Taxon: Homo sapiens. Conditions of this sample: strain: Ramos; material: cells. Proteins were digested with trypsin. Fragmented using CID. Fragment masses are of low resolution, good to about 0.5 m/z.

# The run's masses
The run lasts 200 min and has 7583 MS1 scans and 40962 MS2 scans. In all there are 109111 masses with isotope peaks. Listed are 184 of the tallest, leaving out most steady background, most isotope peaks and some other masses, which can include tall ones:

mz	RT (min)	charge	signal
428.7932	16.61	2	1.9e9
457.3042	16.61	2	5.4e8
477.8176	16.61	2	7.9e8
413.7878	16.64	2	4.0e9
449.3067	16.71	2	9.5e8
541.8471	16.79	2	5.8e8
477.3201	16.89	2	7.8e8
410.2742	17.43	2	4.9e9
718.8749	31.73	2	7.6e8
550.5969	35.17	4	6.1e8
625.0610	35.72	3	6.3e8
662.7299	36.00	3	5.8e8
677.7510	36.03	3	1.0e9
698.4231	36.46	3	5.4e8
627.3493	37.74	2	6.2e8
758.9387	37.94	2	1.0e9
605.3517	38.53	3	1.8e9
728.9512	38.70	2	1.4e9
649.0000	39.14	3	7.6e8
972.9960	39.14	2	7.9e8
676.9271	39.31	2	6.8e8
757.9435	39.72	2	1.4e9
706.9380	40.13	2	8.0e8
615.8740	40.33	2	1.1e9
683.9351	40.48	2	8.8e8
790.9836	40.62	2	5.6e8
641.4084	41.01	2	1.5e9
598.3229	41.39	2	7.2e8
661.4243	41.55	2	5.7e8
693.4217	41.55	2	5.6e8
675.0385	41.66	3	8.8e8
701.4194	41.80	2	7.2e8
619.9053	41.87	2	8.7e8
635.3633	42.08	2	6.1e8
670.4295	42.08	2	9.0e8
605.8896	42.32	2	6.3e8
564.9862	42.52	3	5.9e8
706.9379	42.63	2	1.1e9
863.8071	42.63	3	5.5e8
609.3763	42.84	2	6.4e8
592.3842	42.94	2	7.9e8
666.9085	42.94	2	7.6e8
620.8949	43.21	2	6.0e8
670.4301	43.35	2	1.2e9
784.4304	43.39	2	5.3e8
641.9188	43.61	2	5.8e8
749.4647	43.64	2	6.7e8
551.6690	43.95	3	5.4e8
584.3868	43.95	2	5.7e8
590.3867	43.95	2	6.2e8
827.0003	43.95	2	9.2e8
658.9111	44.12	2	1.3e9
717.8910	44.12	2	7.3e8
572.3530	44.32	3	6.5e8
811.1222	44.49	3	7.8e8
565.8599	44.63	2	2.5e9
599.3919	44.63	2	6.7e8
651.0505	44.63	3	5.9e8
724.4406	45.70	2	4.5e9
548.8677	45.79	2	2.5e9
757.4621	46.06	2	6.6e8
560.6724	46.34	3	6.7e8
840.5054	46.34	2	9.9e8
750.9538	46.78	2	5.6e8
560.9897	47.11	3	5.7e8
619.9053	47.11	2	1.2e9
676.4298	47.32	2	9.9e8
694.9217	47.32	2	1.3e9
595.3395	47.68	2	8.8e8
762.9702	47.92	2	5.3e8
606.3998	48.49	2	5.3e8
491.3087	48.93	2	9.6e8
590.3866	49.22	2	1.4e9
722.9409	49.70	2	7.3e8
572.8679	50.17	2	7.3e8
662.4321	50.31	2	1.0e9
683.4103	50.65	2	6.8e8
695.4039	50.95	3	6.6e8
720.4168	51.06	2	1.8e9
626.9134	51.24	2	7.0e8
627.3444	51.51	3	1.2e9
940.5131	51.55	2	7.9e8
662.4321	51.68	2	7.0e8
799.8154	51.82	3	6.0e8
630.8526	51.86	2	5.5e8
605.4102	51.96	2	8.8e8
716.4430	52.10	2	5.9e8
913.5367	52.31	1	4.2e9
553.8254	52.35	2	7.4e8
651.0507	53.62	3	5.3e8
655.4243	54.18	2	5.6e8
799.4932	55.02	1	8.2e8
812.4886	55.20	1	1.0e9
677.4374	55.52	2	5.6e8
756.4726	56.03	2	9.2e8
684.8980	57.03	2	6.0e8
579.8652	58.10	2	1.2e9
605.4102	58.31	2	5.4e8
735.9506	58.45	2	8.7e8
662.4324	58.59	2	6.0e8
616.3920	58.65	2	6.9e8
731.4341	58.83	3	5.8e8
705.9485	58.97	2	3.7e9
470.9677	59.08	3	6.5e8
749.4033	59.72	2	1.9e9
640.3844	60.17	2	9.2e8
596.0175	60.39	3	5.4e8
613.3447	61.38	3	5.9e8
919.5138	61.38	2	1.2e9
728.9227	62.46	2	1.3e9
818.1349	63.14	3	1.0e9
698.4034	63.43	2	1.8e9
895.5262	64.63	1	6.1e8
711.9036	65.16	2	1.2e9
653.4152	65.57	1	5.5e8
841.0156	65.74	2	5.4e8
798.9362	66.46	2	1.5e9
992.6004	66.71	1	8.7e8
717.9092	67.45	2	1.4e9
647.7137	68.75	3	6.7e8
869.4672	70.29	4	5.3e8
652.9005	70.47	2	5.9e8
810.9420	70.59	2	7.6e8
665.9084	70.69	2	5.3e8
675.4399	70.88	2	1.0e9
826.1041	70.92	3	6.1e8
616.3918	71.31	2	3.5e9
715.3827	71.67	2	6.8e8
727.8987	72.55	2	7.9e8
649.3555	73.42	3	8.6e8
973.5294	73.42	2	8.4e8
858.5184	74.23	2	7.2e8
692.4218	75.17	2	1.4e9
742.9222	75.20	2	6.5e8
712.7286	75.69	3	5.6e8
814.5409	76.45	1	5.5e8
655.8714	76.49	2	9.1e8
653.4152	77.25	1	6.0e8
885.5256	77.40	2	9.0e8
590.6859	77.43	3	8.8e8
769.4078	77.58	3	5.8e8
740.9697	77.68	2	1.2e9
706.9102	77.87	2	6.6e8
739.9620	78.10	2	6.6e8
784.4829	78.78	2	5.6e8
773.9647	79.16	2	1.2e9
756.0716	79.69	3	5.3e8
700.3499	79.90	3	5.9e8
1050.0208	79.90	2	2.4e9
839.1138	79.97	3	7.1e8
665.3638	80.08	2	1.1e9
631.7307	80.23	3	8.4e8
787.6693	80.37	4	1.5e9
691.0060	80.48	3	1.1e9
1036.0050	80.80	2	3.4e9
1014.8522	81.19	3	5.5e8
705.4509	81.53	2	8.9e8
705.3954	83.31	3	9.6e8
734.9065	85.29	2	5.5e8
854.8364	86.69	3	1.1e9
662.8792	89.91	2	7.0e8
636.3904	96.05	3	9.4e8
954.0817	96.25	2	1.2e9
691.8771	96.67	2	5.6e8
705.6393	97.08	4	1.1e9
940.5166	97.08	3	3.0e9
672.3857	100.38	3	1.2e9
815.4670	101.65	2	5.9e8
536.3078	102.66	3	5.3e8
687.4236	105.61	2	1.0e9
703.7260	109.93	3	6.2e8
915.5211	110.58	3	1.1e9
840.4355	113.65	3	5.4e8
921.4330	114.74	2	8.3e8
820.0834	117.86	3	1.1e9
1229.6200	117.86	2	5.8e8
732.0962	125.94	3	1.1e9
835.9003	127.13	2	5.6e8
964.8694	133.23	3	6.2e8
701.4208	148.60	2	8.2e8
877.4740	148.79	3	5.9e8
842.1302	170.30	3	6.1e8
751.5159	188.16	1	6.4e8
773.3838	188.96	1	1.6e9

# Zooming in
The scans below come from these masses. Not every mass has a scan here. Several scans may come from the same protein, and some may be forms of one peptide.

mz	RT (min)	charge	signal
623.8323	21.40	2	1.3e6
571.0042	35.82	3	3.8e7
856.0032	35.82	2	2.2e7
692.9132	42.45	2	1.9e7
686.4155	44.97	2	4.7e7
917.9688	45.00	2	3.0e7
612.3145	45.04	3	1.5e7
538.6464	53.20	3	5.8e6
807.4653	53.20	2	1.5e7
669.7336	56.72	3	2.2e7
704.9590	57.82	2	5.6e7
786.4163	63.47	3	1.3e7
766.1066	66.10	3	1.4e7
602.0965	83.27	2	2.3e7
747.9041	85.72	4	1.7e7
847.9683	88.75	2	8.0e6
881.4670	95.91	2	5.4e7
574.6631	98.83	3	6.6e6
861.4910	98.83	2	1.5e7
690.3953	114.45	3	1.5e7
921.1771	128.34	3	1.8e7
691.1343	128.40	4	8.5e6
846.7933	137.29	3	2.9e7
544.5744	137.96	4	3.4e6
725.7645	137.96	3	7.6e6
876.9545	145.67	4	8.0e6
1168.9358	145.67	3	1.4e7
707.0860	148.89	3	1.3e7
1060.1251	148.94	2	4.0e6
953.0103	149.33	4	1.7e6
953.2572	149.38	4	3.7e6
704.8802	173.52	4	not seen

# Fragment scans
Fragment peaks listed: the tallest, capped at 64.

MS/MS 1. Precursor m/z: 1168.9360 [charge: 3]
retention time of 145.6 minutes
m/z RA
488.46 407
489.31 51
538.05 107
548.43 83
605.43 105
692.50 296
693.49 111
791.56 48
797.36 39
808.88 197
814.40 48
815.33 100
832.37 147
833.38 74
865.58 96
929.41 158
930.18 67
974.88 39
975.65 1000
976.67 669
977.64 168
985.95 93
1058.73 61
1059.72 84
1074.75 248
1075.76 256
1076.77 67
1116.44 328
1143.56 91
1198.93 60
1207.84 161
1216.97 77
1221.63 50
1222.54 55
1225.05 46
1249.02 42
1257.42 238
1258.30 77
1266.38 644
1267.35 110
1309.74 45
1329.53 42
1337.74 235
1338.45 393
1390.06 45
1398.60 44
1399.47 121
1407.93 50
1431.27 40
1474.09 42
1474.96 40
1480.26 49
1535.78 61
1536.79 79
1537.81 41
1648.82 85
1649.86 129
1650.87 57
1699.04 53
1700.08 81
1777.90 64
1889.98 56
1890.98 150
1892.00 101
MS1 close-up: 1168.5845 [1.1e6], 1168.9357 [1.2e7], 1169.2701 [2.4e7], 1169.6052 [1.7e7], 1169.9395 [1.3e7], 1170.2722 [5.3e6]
Peaks accounted for: 548.43 -> y(2) | 605.43 -> y(3) | 692.50 -> y(4) | 791.56 -> y(5) | 975.65 -> y(7) | 488.46 -> y(7)²⁺ | 1074.75 -> y(8) | 538.05 -> y(8)²⁺ | 985.95 -> y(16)²⁺ | 1474.09 -> y(25)²⁺ | 832.37 -> b(8) | 929.41 -> b(9) | 1221.63 -> b(11) | 1535.78 -> b(14) | 1648.82 -> b(15) | 1889.98 -> b(17) | 1116.44 -> b(20)²⁺ | 814.40 -> b(8)-H2O | 815.33 -> b(8)-NH3 | 693.49 -> y(4) isotope | 833.38 -> b(8) isotope | 976.67 -> y(7) isotope
Leading candidate: NDQNSSGEPEYSQVIQINLNSIVPSVSGPK(tmtpro) (highly likely)
Source protein: Iron-responsive element-binding protein 2 (IREB2, P48200)

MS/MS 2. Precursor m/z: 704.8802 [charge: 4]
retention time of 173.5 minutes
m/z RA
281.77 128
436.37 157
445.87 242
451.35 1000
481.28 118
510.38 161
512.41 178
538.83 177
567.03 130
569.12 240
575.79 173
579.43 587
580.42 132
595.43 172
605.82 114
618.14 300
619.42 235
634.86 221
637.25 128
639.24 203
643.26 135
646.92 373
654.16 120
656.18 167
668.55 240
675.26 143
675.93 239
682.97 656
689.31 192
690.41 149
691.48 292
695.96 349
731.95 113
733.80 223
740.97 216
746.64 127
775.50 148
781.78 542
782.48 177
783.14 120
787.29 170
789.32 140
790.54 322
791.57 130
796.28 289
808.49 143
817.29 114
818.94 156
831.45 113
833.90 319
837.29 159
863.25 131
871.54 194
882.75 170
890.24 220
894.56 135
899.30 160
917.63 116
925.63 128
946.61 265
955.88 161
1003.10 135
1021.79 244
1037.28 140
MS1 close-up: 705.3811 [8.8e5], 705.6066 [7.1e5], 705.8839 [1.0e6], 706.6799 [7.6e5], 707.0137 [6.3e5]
Peaks accounted for: 451.35 -> y(1) | 579.43 -> y(2) | 833.90 -> y(12)²⁺ | 775.50 -> b(5) | 733.80 -> b(11)²⁺ | 691.48 -> y(3)-NH3 | 790.54 -> y(11)²⁺ or b(12)²⁺ | 1021.79 -> y(6) or y(15)²⁺ | 580.42 -> y(2) isotope
Leading candidate: (tmtpro)-AAQSLDEMSQTITDLLSEQK(tmtpro) (almost certain)
Source protein: RB1-inducible coiled-coil protein 1 (RB1CC1, Q8TDY2)

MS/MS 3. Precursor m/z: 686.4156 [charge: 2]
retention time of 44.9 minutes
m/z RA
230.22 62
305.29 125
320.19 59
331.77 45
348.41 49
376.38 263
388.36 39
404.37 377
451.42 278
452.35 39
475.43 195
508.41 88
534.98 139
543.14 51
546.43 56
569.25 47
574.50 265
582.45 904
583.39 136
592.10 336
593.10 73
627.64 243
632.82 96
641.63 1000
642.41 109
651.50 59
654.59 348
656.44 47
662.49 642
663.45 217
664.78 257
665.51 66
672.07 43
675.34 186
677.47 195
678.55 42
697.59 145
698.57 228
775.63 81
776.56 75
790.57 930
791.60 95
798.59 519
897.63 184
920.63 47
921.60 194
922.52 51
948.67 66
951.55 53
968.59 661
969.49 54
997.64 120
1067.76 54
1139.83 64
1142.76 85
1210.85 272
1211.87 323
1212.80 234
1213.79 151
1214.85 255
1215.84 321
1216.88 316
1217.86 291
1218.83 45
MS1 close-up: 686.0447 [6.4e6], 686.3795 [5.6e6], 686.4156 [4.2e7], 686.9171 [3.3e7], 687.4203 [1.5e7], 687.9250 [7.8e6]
Peaks accounted for: 451.42 -> y(1) | 582.45 -> y(2) | 697.59 -> y(3) | 798.59 -> y(4) | 897.63 -> y(5) | 968.59 -> y(6) | 404.37 -> b(1) | 475.43 -> b(2) | 574.50 -> b(3) | 790.57 -> b(5) | 921.60 -> b(6) | 951.55 -> y(6)-NH3 | 376.38 -> a(1) | 546.43 -> a(3) | 677.47 -> parent-H2O²⁺ | 452.35 -> y(1) isotope | 583.39 -> y(2) isotope | 791.60 -> b(5) isotope | 922.52 -> b(6) isotope | 969.49 -> y(6) isotope
Leading candidate: (tmtpro)-VAVTDMK(tmtpro) (almost certain)
Source protein: Iron-responsive element-binding protein 2 (IREB2, P48200)

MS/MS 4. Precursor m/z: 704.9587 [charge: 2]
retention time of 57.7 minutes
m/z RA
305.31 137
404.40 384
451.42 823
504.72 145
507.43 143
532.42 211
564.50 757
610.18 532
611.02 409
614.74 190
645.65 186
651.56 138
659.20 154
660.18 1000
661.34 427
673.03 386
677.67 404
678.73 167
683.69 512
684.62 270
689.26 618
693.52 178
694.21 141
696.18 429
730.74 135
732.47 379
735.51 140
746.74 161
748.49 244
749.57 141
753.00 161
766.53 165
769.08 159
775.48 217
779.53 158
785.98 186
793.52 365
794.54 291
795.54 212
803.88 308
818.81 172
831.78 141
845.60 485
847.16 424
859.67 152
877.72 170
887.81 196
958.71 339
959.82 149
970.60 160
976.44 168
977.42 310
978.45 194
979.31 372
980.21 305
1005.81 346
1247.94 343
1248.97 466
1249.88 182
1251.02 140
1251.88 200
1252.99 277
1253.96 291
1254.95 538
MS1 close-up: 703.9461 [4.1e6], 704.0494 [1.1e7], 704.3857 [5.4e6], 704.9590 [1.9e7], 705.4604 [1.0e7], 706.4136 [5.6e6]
Peaks accounted for: 451.42 -> y(1) | 564.50 -> y(2) | 677.67 -> y(3) | 748.49 -> y(4) | 877.72 -> y(5) | 1005.81 -> y(6) | 404.40 -> b(1) | 532.42 -> b(2) | 732.47 -> b(4) | 845.60 -> b(5) | 958.71 -> b(6) | 859.67 -> y(5)-H2O | 696.18 -> parent-H2O²⁺ | 678.73 -> y(3) isotope | 749.57 -> y(4) isotope | 959.82 -> b(6) isotope
Leading candidate: (tmtpro)-VQEAILK(tmtpro) (almost certain)
Source protein: Zinc finger and BTB domain-containing protein 14 (ZBTB14, O43829)

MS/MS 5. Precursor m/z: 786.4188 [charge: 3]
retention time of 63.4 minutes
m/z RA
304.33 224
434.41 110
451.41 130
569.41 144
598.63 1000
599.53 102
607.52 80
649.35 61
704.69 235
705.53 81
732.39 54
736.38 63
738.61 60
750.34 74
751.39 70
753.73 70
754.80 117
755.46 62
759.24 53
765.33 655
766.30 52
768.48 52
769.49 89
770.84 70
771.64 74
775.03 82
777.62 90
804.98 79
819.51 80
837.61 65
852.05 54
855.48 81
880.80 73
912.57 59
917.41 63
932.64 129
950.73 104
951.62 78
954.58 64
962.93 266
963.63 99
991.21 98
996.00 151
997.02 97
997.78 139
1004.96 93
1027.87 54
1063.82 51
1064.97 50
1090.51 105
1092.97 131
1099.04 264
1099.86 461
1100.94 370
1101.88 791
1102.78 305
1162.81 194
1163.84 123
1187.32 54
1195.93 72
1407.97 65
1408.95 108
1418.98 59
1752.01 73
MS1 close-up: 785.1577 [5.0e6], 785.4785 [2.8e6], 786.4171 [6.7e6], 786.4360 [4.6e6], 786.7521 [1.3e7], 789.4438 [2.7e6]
Peaks accounted for: 451.41 -> y(1) | 607.52 -> y(2) | 304.33 -> y(2)²⁺ | 1195.93 -> y(6) | 598.63 -> y(6)²⁺ | 1407.97 -> y(8) | 704.69 -> y(8)²⁺ | 962.93 -> y(13)²⁺ | 434.41 -> b(1) | 649.35 -> b(3) | 837.61 -> b(5) | 950.73 -> b(6) | 1162.81 -> b(8) | 732.39 -> b(4)-H2O | 819.51 -> b(5)-H2O | 932.64 -> b(6)-H2O | 951.62 -> b(6) isotope | 1163.84 -> b(8) isotope
Leading candidate: (tmtpro)-ESQTSIPDYFYDRK(tmtpro) (almost certain)
Source protein: Tudor domain-containing protein 3 (TDRD3, Q9H7E2)

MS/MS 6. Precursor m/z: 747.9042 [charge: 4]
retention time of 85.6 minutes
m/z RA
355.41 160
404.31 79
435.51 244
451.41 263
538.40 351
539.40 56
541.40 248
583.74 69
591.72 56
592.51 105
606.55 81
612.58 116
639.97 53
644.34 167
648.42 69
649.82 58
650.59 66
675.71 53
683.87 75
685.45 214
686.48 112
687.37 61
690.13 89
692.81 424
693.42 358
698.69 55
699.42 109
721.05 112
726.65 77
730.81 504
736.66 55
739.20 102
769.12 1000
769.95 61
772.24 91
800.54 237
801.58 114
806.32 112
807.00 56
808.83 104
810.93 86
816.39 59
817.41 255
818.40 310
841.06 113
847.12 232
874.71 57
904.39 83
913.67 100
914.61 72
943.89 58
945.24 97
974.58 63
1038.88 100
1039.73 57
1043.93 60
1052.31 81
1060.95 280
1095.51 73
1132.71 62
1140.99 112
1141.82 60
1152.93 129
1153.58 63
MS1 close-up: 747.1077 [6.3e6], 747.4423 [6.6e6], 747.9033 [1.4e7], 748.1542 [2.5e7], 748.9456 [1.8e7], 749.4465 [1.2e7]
Peaks accounted for: 451.41 -> y(1) | 538.40 -> y(2) | 685.45 -> y(3) | 800.54 -> y(4) | 913.67 -> y(5) | 904.39 -> y(13)²⁺ | 1060.95 -> y(16)²⁺ | 1140.99 -> y(17)²⁺ | 404.31 -> b(1) | 541.40 -> b(2) | 355.41 -> b(4)²⁺ | 435.51 -> b(5)²⁺ | 648.42 -> b(9)²⁺ | 806.32 -> b(12)²⁺ | 874.71 -> b(13)²⁺ | 974.58 -> b(15)²⁺ | 1038.88 -> b(16)²⁺ | 692.81 -> b(16)³⁺ | 730.81 -> b(17)³⁺ | 1152.93 -> b(18)²⁺ | 769.12 -> b(18)³⁺ | 612.58 -> b(14)³⁺ or y(8)-H2O²⁺ | 690.13 -> y(9)²⁺ or b(10)-H2O²⁺ | 539.40 -> y(2) isotope | 686.48 -> y(3) isotope | 801.58 -> y(4) isotope | 914.61 -> y(5) isotope
Leading candidate: (tmtpro)-VHPAC(cam)PTDLTVDHSLQIDFSK(tmtpro) (almost certain)
Source protein: Iron-responsive element-binding protein 2 (IREB2, P48200)

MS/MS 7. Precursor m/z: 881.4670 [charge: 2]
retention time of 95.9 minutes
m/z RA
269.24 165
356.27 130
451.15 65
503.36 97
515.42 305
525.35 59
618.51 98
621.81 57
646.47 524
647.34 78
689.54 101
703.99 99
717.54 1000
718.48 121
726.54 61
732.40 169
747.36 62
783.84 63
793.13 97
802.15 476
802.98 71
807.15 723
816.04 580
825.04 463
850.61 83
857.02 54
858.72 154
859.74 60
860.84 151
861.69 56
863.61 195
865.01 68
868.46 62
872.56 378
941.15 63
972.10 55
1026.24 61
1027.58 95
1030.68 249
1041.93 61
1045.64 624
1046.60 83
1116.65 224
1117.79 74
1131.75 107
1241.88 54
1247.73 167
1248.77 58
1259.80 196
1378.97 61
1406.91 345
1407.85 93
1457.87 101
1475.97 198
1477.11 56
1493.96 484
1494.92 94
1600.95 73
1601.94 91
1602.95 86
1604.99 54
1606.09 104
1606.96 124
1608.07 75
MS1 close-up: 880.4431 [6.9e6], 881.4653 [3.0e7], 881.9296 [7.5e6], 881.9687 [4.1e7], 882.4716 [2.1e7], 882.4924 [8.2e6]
Peaks accounted for: 269.24 -> y(2) | 356.27 -> y(3) | 503.36 -> y(4) | 732.40 -> y(6) | 1045.64 -> y(9) | 1116.65 -> y(10) | 1247.73 -> y(11) | 515.42 -> b(2) | 646.47 -> b(3) | 717.54 -> b(4) | 1030.68 -> b(7) | 1131.75 -> b(8) | 1259.80 -> b(9) | 1406.91 -> b(10) | 1493.96 -> b(11) | 816.04 -> b(12)²⁺ | 1027.58 -> y(9)-H2O | 1241.88 -> b(9)-H2O | 1475.97 -> b(11)-H2O | 618.51 -> a(3) | 689.54 -> a(4) | 872.56 -> parent-H2O²⁺ | 647.34 -> b(3) isotope | 718.48 -> b(4) isotope | 1046.60 -> y(9) isotope | 1117.79 -> y(10) isotope | 1248.77 -> y(11) isotope | 1407.85 -> b(10) isotope | 1477.11 -> b(11)-H2O isotope | 1494.92 -> b(11) isotope
Leading candidate: (tmtpro)-PLMAPSETQFSHL (almost certain)
Source protein: Germinal center-associated signaling and motility protein (GCSAM, Q8N6F7)

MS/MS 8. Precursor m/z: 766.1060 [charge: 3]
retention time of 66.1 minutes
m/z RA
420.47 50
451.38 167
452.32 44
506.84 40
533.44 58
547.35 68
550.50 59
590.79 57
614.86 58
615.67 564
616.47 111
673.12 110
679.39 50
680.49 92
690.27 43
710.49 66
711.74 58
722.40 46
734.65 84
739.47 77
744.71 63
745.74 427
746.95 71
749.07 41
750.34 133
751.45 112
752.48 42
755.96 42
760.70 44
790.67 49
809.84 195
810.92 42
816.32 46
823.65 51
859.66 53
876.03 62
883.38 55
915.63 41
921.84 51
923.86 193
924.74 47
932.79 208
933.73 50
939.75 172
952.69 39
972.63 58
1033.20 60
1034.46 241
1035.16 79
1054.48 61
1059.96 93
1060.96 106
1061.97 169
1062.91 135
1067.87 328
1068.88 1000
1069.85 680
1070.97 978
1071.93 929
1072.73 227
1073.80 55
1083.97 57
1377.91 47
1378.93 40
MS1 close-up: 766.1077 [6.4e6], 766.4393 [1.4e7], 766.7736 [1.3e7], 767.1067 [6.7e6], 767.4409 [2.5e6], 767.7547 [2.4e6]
Peaks accounted for: 451.38 -> y(1) | 615.67 -> y(8)²⁺ | 673.12 -> y(9)²⁺ | 932.79 -> y(13)²⁺ | 547.35 -> b(2) | 710.49 -> b(3) | 823.65 -> b(4) | 952.69 -> b(5) | 590.79 -> b(7)²⁺ | 923.86 -> b(13)²⁺ or y(13)-H2O²⁺ | 452.32 -> y(1) isotope
Leading candidate: (tmtpro)-QNYIEDLQNGPIRK(tmtpro) (almost certain)
Source protein: RNA/RNP complex-1-interacting phosphatase (DUSP11, O75319)

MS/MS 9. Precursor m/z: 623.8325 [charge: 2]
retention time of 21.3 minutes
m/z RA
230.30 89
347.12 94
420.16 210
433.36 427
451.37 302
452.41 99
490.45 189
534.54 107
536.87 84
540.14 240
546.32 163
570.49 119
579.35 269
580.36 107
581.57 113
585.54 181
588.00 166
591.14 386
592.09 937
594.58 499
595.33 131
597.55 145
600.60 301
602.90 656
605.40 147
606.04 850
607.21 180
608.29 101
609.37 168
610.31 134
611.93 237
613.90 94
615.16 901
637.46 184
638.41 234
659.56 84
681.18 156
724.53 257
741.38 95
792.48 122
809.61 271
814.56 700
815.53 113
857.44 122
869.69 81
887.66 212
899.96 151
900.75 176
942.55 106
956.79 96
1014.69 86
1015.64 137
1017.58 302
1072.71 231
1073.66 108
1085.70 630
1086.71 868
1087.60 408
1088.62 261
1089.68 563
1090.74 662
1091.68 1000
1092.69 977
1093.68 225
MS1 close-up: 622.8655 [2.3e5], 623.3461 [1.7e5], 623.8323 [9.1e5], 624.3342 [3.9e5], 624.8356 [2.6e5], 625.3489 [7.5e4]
Peaks accounted for: 814.56 -> y(7) | 433.36 -> b(1) | 490.45 -> b(2) | 637.46 -> b(3) | 724.53 -> b(4) | 887.66 -> b(5) | 1015.64 -> b(6) | 1072.71 -> b(7) | 869.69 -> b(5)-H2O | 609.37 -> a(3) | 615.16 -> parent-H2O²⁺ | 815.53 -> y(7) isotope | 1073.66 -> b(7) isotope
Leading candidate: (tmtpro)-QGFSYQGR (almost certain)
Source protein: Isoform 2 of 28S rRNA (cytosine-C(5))-methyltransferase (NSUN5, Q96P11-2) (or a close relative)

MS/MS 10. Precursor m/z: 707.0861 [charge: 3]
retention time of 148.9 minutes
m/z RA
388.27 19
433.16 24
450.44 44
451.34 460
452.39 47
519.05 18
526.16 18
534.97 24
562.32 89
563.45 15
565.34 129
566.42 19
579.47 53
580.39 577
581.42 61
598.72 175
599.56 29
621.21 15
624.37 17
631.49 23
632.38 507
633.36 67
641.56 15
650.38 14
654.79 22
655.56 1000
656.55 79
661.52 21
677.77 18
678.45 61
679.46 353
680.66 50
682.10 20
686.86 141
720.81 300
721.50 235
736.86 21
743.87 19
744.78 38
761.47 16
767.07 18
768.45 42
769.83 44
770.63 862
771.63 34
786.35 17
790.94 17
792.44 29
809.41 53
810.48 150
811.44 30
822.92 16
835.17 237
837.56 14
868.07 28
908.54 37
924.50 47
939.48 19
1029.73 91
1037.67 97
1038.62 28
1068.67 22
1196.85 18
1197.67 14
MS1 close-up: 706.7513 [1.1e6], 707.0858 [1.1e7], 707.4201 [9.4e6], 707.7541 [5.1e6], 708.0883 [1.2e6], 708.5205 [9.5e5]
Peaks accounted for: 451.34 -> y(1) | 580.39 -> y(2) | 679.46 -> y(3) | 810.48 -> y(4) | 632.38 -> b(3) | 1068.67 -> b(7) | 534.97 -> b(7)²⁺ | 598.72 -> b(8)²⁺ | 655.56 -> b(9)²⁺ | 720.81 -> b(10)²⁺ | 770.63 -> b(11)²⁺ | 835.17 -> b(12)²⁺ | 562.32 -> y(2)-H2O | 661.52 -> y(3)-H2O | 686.86 -> y(9)-H2O²⁺ | 452.39 -> y(1) isotope | 563.45 -> y(2)-H2O isotope | 581.42 -> y(2) isotope | 633.36 -> b(3) isotope | 811.44 -> y(4) isotope
Leading candidate: (tmtpro)-DVIPPLEQLMVEK(tmtpro) (almost certain)
Source protein: Rho GTPase-activating protein 15 (ARHGAP15, Q53QZ3)

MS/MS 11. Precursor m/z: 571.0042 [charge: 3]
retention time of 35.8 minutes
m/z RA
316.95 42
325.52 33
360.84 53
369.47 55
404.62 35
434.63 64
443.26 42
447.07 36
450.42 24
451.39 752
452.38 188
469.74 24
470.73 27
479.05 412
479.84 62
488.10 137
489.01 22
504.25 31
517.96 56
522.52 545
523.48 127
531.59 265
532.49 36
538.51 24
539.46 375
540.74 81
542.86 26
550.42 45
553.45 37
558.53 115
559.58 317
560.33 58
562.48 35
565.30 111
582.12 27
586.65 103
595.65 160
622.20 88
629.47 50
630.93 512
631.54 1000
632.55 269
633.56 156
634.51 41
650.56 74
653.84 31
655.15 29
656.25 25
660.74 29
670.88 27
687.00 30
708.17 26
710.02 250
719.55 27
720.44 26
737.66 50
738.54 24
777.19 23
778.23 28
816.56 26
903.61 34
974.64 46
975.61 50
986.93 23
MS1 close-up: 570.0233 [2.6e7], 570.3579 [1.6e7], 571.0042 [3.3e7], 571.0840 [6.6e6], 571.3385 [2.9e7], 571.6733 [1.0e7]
Peaks accounted for: 451.39 -> y(1) | 522.52 -> y(2) | 650.56 -> y(3) | 737.66 -> y(4) | 540.74 -> y(8)²⁺ | 816.56 -> b(5) | 903.61 -> b(6) | 974.64 -> b(7) | 488.10 -> b(7)²⁺ | 595.65 -> b(9)²⁺ | 630.93 -> b(10)²⁺ | 719.55 -> y(4)-H2O | 479.05 -> b(7)-H2O²⁺ | 586.65 -> b(9)-H2O²⁺ | 622.20 -> b(10)-H2O²⁺ | 531.59 -> b(8)²⁺ or y(8)-H2O²⁺ | 565.30 -> parent-H2O³⁺ | 523.48 -> y(2) isotope | 738.54 -> y(4) isotope
Leading candidate: (tmtpro)-VEVPSSASQAK(tmtpro) (almost certain)
Source protein: Isoform 2 of 28S rRNA (cytosine-C(5))-methyltransferase (NSUN5, Q96P11-2)

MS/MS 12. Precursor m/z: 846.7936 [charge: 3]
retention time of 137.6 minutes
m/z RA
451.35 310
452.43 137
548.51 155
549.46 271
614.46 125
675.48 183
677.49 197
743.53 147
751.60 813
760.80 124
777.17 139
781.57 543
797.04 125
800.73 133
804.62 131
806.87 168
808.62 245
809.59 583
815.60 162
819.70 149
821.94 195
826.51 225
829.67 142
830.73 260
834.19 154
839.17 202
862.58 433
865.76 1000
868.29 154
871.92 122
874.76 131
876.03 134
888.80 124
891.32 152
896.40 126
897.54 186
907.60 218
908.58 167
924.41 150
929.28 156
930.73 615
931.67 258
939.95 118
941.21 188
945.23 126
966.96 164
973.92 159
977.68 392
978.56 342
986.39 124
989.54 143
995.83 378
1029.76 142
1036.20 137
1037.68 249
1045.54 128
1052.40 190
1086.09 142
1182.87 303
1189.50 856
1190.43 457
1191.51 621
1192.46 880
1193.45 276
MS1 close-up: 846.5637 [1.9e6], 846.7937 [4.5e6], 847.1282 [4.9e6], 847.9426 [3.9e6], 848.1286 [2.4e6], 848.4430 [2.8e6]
Peaks accounted for: 549.46 -> y(4) | 862.58 -> y(7) | 977.68 -> y(8) | 1189.50 -> y(10) | 751.60 -> y(13)²⁺ | 865.76 -> y(15)²⁺ | 1036.20 -> y(18)²⁺ | 809.59 -> b(4) | 1037.68 -> b(6) | 675.48 -> b(9)²⁺ | 781.57 -> b(11)²⁺ | 839.17 -> b(12)²⁺ | 874.76 -> b(13)²⁺ | 995.83 -> b(15)²⁺ | 1052.40 -> b(16)²⁺ | 1182.87 -> b(18)²⁺ | 1190.43 -> y(10) isotope
Leading candidate: (tmtpro)-YLIDVEGVRPDDAIELFNR (almost certain)
Source protein: RNA/RNP complex-1-interacting phosphatase (DUSP11, O75319)

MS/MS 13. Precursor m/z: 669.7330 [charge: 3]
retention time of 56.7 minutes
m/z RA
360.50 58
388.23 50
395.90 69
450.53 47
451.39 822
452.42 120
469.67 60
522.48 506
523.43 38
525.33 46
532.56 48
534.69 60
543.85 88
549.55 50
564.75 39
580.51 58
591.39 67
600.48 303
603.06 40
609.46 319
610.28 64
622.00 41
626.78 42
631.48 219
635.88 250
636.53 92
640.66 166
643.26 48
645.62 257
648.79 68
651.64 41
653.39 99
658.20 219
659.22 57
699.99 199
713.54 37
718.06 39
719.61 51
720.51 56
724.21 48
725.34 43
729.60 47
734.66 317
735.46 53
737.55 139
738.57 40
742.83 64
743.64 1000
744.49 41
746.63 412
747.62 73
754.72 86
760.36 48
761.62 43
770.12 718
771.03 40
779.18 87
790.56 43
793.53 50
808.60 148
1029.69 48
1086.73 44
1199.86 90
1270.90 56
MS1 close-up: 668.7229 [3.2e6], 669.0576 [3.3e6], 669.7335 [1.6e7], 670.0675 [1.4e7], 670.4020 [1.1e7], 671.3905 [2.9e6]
Peaks accounted for: 451.39 -> y(1) | 522.48 -> y(2) | 609.46 -> y(3) | 737.55 -> y(4) | 808.60 -> y(5) | 631.48 -> y(10)²⁺ | 532.56 -> b(2) | 645.62 -> b(3) | 746.63 -> b(4) | 1029.69 -> b(7) | 1086.73 -> b(8) | 543.85 -> b(8)²⁺ | 1199.86 -> b(9) | 600.48 -> b(9)²⁺ | 1270.90 -> b(10) | 635.88 -> b(10)²⁺ | 699.99 -> b(11)²⁺ | 743.64 -> b(12)²⁺ | 719.61 -> y(4)-H2O | 720.51 -> y(4)-NH3 | 790.56 -> y(5)-H2O | 734.66 -> b(12)-H2O²⁺ | 770.12 -> b(13)-H2O²⁺ | 779.18 -> b(13)²⁺ or y(13)-H2O²⁺ | 452.42 -> y(1) isotope | 523.43 -> y(2) isotope | 610.28 -> y(3) isotope | 747.62 -> b(4) isotope
Leading candidate: (tmtpro)-QVITPGEGIAQSAK(tmtpro) (almost certain)
Source protein: YEATS domain-containing protein 2 (YEATS2, Q9ULM3)

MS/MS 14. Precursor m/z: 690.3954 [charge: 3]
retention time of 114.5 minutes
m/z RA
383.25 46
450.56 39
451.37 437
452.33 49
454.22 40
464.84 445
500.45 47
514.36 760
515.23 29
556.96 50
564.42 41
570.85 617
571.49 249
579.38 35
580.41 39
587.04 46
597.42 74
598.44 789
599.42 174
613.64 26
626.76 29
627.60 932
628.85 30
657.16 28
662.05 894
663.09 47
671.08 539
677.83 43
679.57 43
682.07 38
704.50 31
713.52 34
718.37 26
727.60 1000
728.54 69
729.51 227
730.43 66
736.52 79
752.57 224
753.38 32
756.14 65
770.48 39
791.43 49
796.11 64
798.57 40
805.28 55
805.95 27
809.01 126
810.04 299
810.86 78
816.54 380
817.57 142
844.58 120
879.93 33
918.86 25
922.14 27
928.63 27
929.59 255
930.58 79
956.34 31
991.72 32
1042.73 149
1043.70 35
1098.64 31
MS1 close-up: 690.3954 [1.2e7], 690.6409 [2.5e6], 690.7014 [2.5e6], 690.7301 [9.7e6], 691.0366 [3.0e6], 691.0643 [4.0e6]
Peaks accounted for: 451.37 -> y(1) | 598.44 -> y(2) | 729.51 -> y(3) | 816.54 -> y(4) | 929.59 -> y(5) | 1042.73 -> y(6) | 571.49 -> y(7)²⁺ | 704.50 -> y(9)²⁺ | 791.43 -> b(4) | 928.63 -> b(5) | 464.84 -> b(5)²⁺ | 514.36 -> b(6)²⁺ | 570.85 -> b(7)²⁺ | 627.60 -> b(8)²⁺ | 671.08 -> b(9)²⁺ | 736.52 -> b(10)²⁺ | 810.04 -> b(11)²⁺ | 580.41 -> y(2)-H2O | 662.05 -> b(9)-H2O²⁺ | 727.60 -> b(10)-H2O²⁺ | 452.33 -> y(1) isotope | 599.42 -> y(2) isotope | 730.43 -> y(3) isotope | 817.57 -> y(4) isotope | 930.58 -> y(5) isotope | 1043.70 -> y(6) isotope
Leading candidate: (tmtpro)-VEEEHVILSMFK(tmtpro) (almost certain)
Source protein: Iron-responsive element-binding protein 2 (IREB2, P48200)

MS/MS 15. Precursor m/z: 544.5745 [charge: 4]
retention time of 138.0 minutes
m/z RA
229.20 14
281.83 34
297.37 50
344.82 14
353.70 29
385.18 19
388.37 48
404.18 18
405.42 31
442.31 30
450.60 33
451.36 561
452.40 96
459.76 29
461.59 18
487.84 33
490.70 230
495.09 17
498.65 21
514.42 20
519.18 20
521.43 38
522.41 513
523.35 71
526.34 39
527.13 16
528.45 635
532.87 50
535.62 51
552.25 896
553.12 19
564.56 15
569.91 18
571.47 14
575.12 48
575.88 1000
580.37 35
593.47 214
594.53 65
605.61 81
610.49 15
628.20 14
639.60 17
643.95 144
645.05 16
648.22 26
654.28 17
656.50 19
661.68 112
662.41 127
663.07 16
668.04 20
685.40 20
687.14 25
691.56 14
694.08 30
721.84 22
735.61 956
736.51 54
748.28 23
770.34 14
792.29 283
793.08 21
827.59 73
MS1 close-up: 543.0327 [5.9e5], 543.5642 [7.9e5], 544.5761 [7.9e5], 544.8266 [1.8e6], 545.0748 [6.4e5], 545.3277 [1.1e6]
Peaks accounted for: 451.36 -> y(1) | 522.41 -> y(2) | 593.47 -> y(3) | 442.31 -> b(1) | 490.70 -> b(6)²⁺ | 605.61 -> b(8)²⁺ | 661.68 -> b(9)²⁺ | 735.61 -> b(10)²⁺ | 792.29 -> b(11)²⁺ | 827.59 -> b(12)²⁺ | 452.40 -> y(1) isotope | 523.35 -> y(2) isotope | 594.53 -> y(3) isotope
Leading candidate: (tmtpro)-HLVDPIDDLFLAAK(tmtpro) (almost certain)
Source protein: D-glutamate cyclase, mitochondrial (DGLUCY, Q7Z3D6)

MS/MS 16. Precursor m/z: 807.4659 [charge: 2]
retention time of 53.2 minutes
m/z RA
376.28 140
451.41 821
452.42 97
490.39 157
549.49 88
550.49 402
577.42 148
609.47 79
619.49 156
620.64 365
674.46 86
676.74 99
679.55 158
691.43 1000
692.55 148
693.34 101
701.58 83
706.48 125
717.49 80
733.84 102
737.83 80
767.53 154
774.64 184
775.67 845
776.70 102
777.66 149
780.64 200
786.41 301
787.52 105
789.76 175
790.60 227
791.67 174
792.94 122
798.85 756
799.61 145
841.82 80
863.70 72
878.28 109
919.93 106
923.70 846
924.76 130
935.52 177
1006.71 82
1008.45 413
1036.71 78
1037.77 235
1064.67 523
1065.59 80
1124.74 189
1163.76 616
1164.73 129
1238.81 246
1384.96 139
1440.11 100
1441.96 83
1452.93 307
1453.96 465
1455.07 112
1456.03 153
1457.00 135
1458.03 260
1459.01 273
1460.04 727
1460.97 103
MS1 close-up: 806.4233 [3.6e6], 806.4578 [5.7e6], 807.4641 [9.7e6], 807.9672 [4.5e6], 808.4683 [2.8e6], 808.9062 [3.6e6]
Peaks accounted for: 451.41 -> y(1) | 550.49 -> y(2) | 679.55 -> y(3) | 923.70 -> y(5) | 1037.77 -> y(6) | 1124.74 -> y(7) | 1238.81 -> y(8) | 376.28 -> b(1) | 490.39 -> b(2) | 577.42 -> b(3) | 691.43 -> b(4) | 935.52 -> b(6) | 1064.67 -> b(7) | 1163.76 -> b(8) | 674.46 -> b(4)-NH3 | 549.49 -> a(3) | 1036.71 -> a(7) | 798.85 -> parent-H2O²⁺ | 452.42 -> y(1) isotope | 692.55 -> b(4) isotope | 924.76 -> y(5) isotope | 1065.59 -> b(7) isotope | 1164.73 -> b(8) isotope
Leading candidate: (tmtpro)-ANSNPFEVK(tmtpro) (almost certain)
Source protein: Nucleolar protein 14 (NOP14, P78316)

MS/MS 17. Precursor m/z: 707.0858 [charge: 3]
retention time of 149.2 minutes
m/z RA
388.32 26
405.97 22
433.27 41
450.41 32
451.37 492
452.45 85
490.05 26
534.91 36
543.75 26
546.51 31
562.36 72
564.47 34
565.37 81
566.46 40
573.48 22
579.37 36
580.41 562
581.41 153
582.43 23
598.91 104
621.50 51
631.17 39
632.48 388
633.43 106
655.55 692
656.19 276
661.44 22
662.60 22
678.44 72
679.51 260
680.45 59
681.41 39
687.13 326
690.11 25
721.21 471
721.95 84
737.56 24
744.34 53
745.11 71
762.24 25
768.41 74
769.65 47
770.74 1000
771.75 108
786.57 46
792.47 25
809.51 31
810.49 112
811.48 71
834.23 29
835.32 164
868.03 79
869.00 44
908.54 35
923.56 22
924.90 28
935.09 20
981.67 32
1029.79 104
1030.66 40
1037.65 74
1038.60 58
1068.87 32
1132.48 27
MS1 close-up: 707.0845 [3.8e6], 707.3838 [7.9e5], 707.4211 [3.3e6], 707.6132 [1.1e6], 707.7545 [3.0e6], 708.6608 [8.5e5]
Same precursor as scan 10 and at about the same time. The peaks in common include scan 10's b(9)²⁺, b(10)²⁺, b(11)²⁺, b(12)²⁺, y(1), y(2), y(3) and y(4).
Peaks accounted for: 451.37 -> y(1) | 580.41 -> y(2) | 679.51 -> y(3) | 810.49 -> y(4) | 923.56 -> y(5) | 632.48 -> b(3) | 598.91 -> b(8)²⁺ | 655.55 -> b(9)²⁺ | 721.21 -> b(10)²⁺ | 770.74 -> b(11)²⁺ | 835.32 -> b(12)²⁺ | 562.36 -> y(2)-H2O | 661.44 -> y(3)-H2O | 687.13 -> y(9)-H2O²⁺ | 452.45 -> y(1) isotope | 581.41 -> y(2) isotope | 633.43 -> b(3) isotope | 680.45 -> y(3) isotope | 811.48 -> y(4) isotope
Leading candidate: (tmtpro)-DVIPPLEQLMVEK(tmtpro) (almost certain)
Source protein: Rho GTPase-activating protein 15 (ARHGAP15, Q53QZ3)

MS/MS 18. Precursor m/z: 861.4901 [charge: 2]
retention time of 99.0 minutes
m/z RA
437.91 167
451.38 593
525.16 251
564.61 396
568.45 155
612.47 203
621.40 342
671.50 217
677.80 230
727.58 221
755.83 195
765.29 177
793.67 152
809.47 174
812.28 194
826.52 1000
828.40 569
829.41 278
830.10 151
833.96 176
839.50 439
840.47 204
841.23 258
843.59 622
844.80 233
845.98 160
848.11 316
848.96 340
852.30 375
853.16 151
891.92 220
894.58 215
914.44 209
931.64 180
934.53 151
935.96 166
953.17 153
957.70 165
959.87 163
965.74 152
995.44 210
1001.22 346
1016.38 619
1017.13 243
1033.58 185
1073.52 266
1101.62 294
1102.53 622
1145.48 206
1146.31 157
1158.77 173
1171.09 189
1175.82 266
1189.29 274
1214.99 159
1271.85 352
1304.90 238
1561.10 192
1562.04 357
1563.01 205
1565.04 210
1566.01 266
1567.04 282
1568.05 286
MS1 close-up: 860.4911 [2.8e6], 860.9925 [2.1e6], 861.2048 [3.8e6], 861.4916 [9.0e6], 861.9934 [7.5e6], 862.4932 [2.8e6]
Peaks accounted for: 451.38 -> y(1) | 564.61 -> y(2) | 727.58 -> y(3) | 828.40 -> y(4) | 957.70 -> y(5) | 1175.82 -> y(7) | 1304.90 -> y(8) | 894.58 -> b(5) | 1158.77 -> b(7) | 1271.85 -> b(8) | 852.30 -> parent-H2O²⁺ | 829.41 -> y(4) isotope
Leading candidate: (tmtpro)-LESMETYLK(tmtpro) (almost certain)
Source protein: Iron-responsive element-binding protein 2 (IREB2, P48200)

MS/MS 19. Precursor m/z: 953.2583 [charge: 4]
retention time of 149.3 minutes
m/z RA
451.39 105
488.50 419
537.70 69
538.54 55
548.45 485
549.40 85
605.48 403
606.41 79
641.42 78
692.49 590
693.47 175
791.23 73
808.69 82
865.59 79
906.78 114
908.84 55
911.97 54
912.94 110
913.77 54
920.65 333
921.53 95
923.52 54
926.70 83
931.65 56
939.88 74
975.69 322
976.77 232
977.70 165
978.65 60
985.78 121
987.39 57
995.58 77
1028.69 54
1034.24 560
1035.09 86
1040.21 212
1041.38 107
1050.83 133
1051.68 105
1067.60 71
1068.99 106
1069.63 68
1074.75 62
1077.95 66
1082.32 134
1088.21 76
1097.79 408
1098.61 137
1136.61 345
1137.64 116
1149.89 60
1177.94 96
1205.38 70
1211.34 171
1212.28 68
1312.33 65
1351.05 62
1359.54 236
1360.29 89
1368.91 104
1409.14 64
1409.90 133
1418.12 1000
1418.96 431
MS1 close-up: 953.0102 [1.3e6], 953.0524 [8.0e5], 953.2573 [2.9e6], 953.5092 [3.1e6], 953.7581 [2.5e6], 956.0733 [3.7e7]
Peaks accounted for: 451.39 -> y(1) | 548.45 -> y(2) | 605.48 -> y(3) | 692.49 -> y(4) | 975.69 -> y(7) | 488.50 -> y(7)²⁺ | 1074.75 -> y(8) | 808.69 -> y(13)²⁺ | 985.78 -> y(16)²⁺ | 1136.61 -> b(8) | 1097.79 -> b(17)²⁺ | 1211.34 -> b(19)²⁺ | 1418.12 -> b(23)²⁺ | 1359.54 -> b(22)-H2O²⁺ | 549.40 -> y(2) isotope | 606.41 -> y(3) isotope | 693.47 -> y(4) isotope | 976.77 -> y(7) isotope | 1137.64 -> b(8) isotope
Leading candidate: (tmtpro)-NDQNSSGEPEYSQVIQINLNSIVPSVSGPK(tmtpro) via the M+1 peak (more likely than not)
Source protein: Iron-responsive element-binding protein 2 (IREB2, P48200), if the peptide is right

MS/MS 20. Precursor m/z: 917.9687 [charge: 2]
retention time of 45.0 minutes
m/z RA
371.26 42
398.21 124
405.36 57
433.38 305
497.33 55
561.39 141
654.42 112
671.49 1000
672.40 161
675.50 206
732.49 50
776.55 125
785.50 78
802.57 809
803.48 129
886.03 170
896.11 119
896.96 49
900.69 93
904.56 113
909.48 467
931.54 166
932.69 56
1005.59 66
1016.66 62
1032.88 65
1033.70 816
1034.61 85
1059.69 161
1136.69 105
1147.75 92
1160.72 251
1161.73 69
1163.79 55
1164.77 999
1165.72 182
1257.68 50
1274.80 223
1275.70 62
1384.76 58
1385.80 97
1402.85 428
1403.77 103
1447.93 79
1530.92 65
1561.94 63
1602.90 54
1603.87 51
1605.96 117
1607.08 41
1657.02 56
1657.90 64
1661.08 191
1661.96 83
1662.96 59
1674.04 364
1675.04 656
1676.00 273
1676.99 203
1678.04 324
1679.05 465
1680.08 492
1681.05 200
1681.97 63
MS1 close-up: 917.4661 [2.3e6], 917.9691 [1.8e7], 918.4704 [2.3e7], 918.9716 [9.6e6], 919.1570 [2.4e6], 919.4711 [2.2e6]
Peaks accounted for: 671.49 -> y(5) | 802.57 -> y(6) | 931.54 -> y(7) | 1059.69 -> y(8) | 1160.72 -> y(9) | 1274.80 -> y(10) | 1402.85 -> y(11) | 433.38 -> b(1) | 561.39 -> b(2) | 675.50 -> b(3) | 776.55 -> b(4) | 904.56 -> b(5) | 1033.70 -> b(6) | 1164.77 -> b(7) | 1447.93 -> b(9) | 1561.94 -> b(10) | 1661.08 -> b(11) | 654.42 -> y(5)-NH3 | 785.50 -> y(6)-NH3 | 1257.68 -> y(10)-NH3 | 1384.76 -> y(11)-H2O | 1385.80 -> y(11)-NH3 | 1016.66 -> b(6)-NH3 | 1147.75 -> b(7)-NH3 | 405.36 -> a(1) | 1005.59 -> a(6) | 1136.69 -> a(7) | 672.40 -> y(5) isotope | 803.48 -> y(6) isotope | 932.69 -> y(7) isotope | 1034.61 -> b(6) isotope | 1161.73 -> y(9) isotope | 1165.72 -> b(7) isotope | 1275.70 -> y(10) isotope | 1403.77 -> y(11) isotope | 1661.96 -> b(11) isotope
Leading candidate: (tmtpro)-QQNTQEMPWNVR (almost certain)
Source protein: Germinal center-associated signaling and motility protein (GCSAM, Q8N6F7)

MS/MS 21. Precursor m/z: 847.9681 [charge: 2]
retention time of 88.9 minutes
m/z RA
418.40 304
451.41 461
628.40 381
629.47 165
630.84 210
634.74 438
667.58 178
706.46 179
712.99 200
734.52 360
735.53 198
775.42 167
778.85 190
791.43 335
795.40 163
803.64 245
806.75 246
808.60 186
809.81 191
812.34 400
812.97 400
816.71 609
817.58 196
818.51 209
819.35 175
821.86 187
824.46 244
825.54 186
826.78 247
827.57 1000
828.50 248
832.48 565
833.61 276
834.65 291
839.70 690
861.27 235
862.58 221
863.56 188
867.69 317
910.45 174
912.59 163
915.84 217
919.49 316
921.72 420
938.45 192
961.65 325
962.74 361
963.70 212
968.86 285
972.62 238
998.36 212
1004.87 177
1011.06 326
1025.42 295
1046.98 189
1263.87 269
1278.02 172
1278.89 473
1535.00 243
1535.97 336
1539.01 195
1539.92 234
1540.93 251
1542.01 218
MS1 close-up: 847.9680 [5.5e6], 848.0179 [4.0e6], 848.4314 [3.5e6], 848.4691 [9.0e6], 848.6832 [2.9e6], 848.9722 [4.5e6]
Peaks accounted for: 734.52 -> y(6) | 833.61 -> y(7) | 962.74 -> y(8) | 862.58 -> b(5) | 961.65 -> b(6) | 834.65 -> a(5) | 735.53 -> y(6) isotope | 963.70 -> y(8) isotope
Leading candidate: (tmtpro)-QSNVEVPFFPAR (highly likely)
Source protein: Iron-responsive element-binding protein 2 (IREB2, P48200)

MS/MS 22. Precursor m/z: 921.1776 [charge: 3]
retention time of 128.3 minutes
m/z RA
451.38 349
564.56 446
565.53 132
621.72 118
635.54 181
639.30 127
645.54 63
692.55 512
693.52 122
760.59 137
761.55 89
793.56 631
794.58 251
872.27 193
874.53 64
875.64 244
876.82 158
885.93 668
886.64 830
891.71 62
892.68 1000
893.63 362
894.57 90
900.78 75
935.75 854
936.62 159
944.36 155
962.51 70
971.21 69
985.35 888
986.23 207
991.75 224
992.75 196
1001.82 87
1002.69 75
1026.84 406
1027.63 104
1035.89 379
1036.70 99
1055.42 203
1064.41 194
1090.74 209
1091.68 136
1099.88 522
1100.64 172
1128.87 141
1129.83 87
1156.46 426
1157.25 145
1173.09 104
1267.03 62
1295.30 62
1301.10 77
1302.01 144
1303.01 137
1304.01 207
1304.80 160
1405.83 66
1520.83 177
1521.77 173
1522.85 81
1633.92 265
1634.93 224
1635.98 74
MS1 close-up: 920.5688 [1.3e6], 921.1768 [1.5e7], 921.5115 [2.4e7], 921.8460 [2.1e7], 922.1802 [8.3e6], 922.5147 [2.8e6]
Peaks accounted for: 451.38 -> y(1) | 564.56 -> y(2) | 635.54 -> y(3) | 692.55 -> y(4) | 793.56 -> y(5) | 892.68 -> y(6) | 991.75 -> y(7) | 1128.87 -> y(8) | 621.72 -> y(9)²⁺ | 900.78 -> y(13)²⁺ | 944.36 -> y(14)²⁺ | 1001.82 -> y(15)²⁺ | 1173.09 -> y(18)²⁺ | 645.54 -> b(3) | 760.59 -> b(4) | 962.51 -> b(6) | 1405.83 -> b(9) | 1520.83 -> b(10) | 1633.92 -> b(11) | 885.93 -> b(12)²⁺ | 935.75 -> b(13)²⁺ | 985.35 -> b(14)²⁺ | 1035.89 -> b(15)²⁺ | 1064.41 -> b(16)²⁺ | 1099.88 -> b(17)²⁺ | 1156.46 -> b(18)²⁺ | 874.53 -> y(6)-H2O | 891.71 -> y(13)-H2O²⁺ | 1026.84 -> b(15)-H2O²⁺ | 875.64 -> b(5) or y(6)-NH3 | 1090.74 -> b(7) or b(17)-H2O²⁺ | 565.53 -> y(2) isotope | 693.52 -> y(4) isotope | 794.58 -> y(5) isotope | 893.63 -> y(6) isotope | 1129.83 -> y(8) isotope | 1521.77 -> b(10) isotope | 1634.93 -> b(11) isotope
Leading candidate: (tmtpro)-LNLDDSQWEDIHVVTGALK(tmtpro) (almost certain)
Source protein: Rho GTPase-activating protein 15 (ARHGAP15, Q53QZ3)

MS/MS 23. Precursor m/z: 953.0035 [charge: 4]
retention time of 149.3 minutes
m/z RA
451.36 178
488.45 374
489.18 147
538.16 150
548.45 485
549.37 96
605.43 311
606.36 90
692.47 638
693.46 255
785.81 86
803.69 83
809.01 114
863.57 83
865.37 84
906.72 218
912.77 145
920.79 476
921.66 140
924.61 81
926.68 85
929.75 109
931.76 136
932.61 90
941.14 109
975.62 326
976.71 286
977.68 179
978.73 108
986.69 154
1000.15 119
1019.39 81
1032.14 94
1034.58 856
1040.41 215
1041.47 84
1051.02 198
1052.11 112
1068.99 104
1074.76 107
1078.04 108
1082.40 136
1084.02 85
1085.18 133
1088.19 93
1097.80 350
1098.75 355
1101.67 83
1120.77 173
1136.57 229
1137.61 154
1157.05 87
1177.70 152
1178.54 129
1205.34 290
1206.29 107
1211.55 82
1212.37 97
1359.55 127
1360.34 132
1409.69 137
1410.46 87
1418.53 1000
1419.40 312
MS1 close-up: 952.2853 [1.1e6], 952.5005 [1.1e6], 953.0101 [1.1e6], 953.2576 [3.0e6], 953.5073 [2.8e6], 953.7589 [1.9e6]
Relative to scan 1, this peptide measures about 304.20 Da heavier. Shared peaks include that scan's y(2), y(3), y(4), y(7), y(7)²⁺ and y(8). Moved by the same mass: that scan's b(8) to 1136.57.
Peaks accounted for: 451.36 -> y(1) | 548.45 -> y(2) | 605.43 -> y(3) | 692.47 -> y(4) | 975.62 -> y(7) | 488.45 -> y(7)²⁺ | 1074.76 -> y(8) | 863.57 -> b(5) | 1136.57 -> b(8) | 1097.80 -> b(17)²⁺ | 1032.14 -> b(16)-H2O²⁺ | 549.37 -> y(2) isotope | 606.36 -> y(3) isotope | 693.46 -> y(4) isotope | 1137.61 -> b(8) isotope
Leading candidate: (tmtpro)-NDQNSSGEPEYSQVIQINLNSIVPSVSGPK(tmtpro) (highly likely)
Source protein: Iron-responsive element-binding protein 2 (IREB2, P48200)

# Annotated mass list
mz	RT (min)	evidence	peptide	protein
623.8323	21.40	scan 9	(tmtpro)-QGFSYQGR	NSUN5 (or a close relative)
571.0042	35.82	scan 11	(tmtpro)-VEVPSSASQAK(tmtpro)	NSUN5
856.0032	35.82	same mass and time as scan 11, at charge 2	(tmtpro)-VEVPSSASQAK(tmtpro)	NSUN5
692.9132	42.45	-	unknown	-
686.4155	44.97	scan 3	(tmtpro)-VAVTDMK(tmtpro)	IREB2
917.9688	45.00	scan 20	(tmtpro)-QQNTQEMPWNVR	GCSAM
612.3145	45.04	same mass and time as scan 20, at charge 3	(tmtpro)-QQNTQEMPWNVR	GCSAM
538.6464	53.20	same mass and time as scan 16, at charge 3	(tmtpro)-ANSNPFEVK(tmtpro)	NOP14
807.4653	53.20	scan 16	(tmtpro)-ANSNPFEVK(tmtpro)	NOP14
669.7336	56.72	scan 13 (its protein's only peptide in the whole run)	(tmtpro)-QVITPGEGIAQSAK(tmtpro)	YEATS2 (rests on one peptide)
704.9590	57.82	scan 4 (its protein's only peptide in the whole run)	(tmtpro)-VQEAILK(tmtpro)	ZBTB14 (rests on one peptide)
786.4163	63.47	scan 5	(tmtpro)-ESQTSIPDYFYDRK(tmtpro)	TDRD3
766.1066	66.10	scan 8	(tmtpro)-QNYIEDLQNGPIRK(tmtpro)	DUSP11
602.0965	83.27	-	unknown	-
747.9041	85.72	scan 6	(tmtpro)-VHPAC(cam)PTDLTVDHSLQIDFSK(tmtpro)	IREB2
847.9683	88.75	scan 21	(tmtpro)-QSNVEVPFFPAR	IREB2
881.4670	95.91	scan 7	(tmtpro)-PLMAPSETQFSHL	GCSAM
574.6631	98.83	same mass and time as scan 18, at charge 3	(tmtpro)-LESMETYLK(tmtpro)	IREB2
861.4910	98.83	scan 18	(tmtpro)-LESMETYLK(tmtpro)	IREB2
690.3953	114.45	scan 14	(tmtpro)-VEEEHVILSMFK(tmtpro)	IREB2
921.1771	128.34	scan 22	(tmtpro)-LNLDDSQWEDIHVVTGALK(tmtpro)	ARHGAP15
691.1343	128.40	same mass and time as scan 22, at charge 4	(tmtpro)-LNLDDSQWEDIHVVTGALK(tmtpro)	ARHGAP15
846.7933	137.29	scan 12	(tmtpro)-YLIDVEGVRPDDAIELFNR	DUSP11
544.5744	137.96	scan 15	(tmtpro)-HLVDPIDDLFLAAK(tmtpro)	DGLUCY
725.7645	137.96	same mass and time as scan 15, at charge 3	(tmtpro)-HLVDPIDDLFLAAK(tmtpro)	DGLUCY
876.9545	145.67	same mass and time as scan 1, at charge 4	NDQNSSGEPEYSQVIQINLNSIVPSVSGPK(tmtpro)	IREB2
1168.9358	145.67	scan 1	NDQNSSGEPEYSQVIQINLNSIVPSVSGPK(tmtpro)	IREB2
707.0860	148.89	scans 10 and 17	(tmtpro)-DVIPPLEQLMVEK(tmtpro)	ARHGAP15
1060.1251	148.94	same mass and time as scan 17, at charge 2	(tmtpro)-DVIPPLEQLMVEK(tmtpro)	ARHGAP15
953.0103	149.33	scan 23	(tmtpro)-NDQNSSGEPEYSQVIQINLNSIVPSVSGPK(tmtpro)	IREB2
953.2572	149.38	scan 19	(tmtpro)-NDQNSSGEPEYSQVIQINLNSIVPSVSGPK(tmtpro) via the M+1 peak (uncertain)	IREB2, if the peptide is right
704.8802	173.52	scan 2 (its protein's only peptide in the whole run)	(tmtpro)-AAQSLDEMSQTITDLLSEQK(tmtpro)	RB1CC1 (rests on one peptide)

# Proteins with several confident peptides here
- Scans 1, 3, 6, 14, 18, 21 and 23: 6 peptides of Iron-responsive element-binding protein 2 (IREB2, P48200). These scans cover residues 73-84, 116-136, 405-413, 420-449, 455-461 and 674-685 of its 963 residues. Scan 19 may belong here too.
- Scans 7 and 20: 2 peptides of Germinal center-associated signaling and motility protein (GCSAM, Q8N6F7). These scans cover residues 12-23 and 166-178 of its 178 residues.
- Scans 8 and 12: 2 peptides of RNA/RNP complex-1-interacting phosphatase (DUSP11, O75319). These scans cover residues 166-184 and 193-206 of its 330 residues.
- Scans 9 and 11: 2 peptides of Isoform 2 of 28S rRNA (cytosine-C(5))-methyltransferase (NSUN5, Q96P11-2). These scans cover residues 157-164 and 425-435 of its 466 residues. 1 of the peptides could also come from a close relative.
- Scans 10, 17 and 22: 2 peptides of Rho GTPase-activating protein 15 (ARHGAP15, Q53QZ3). These scans cover residues 70-82 and 338-356 of its 475 residues.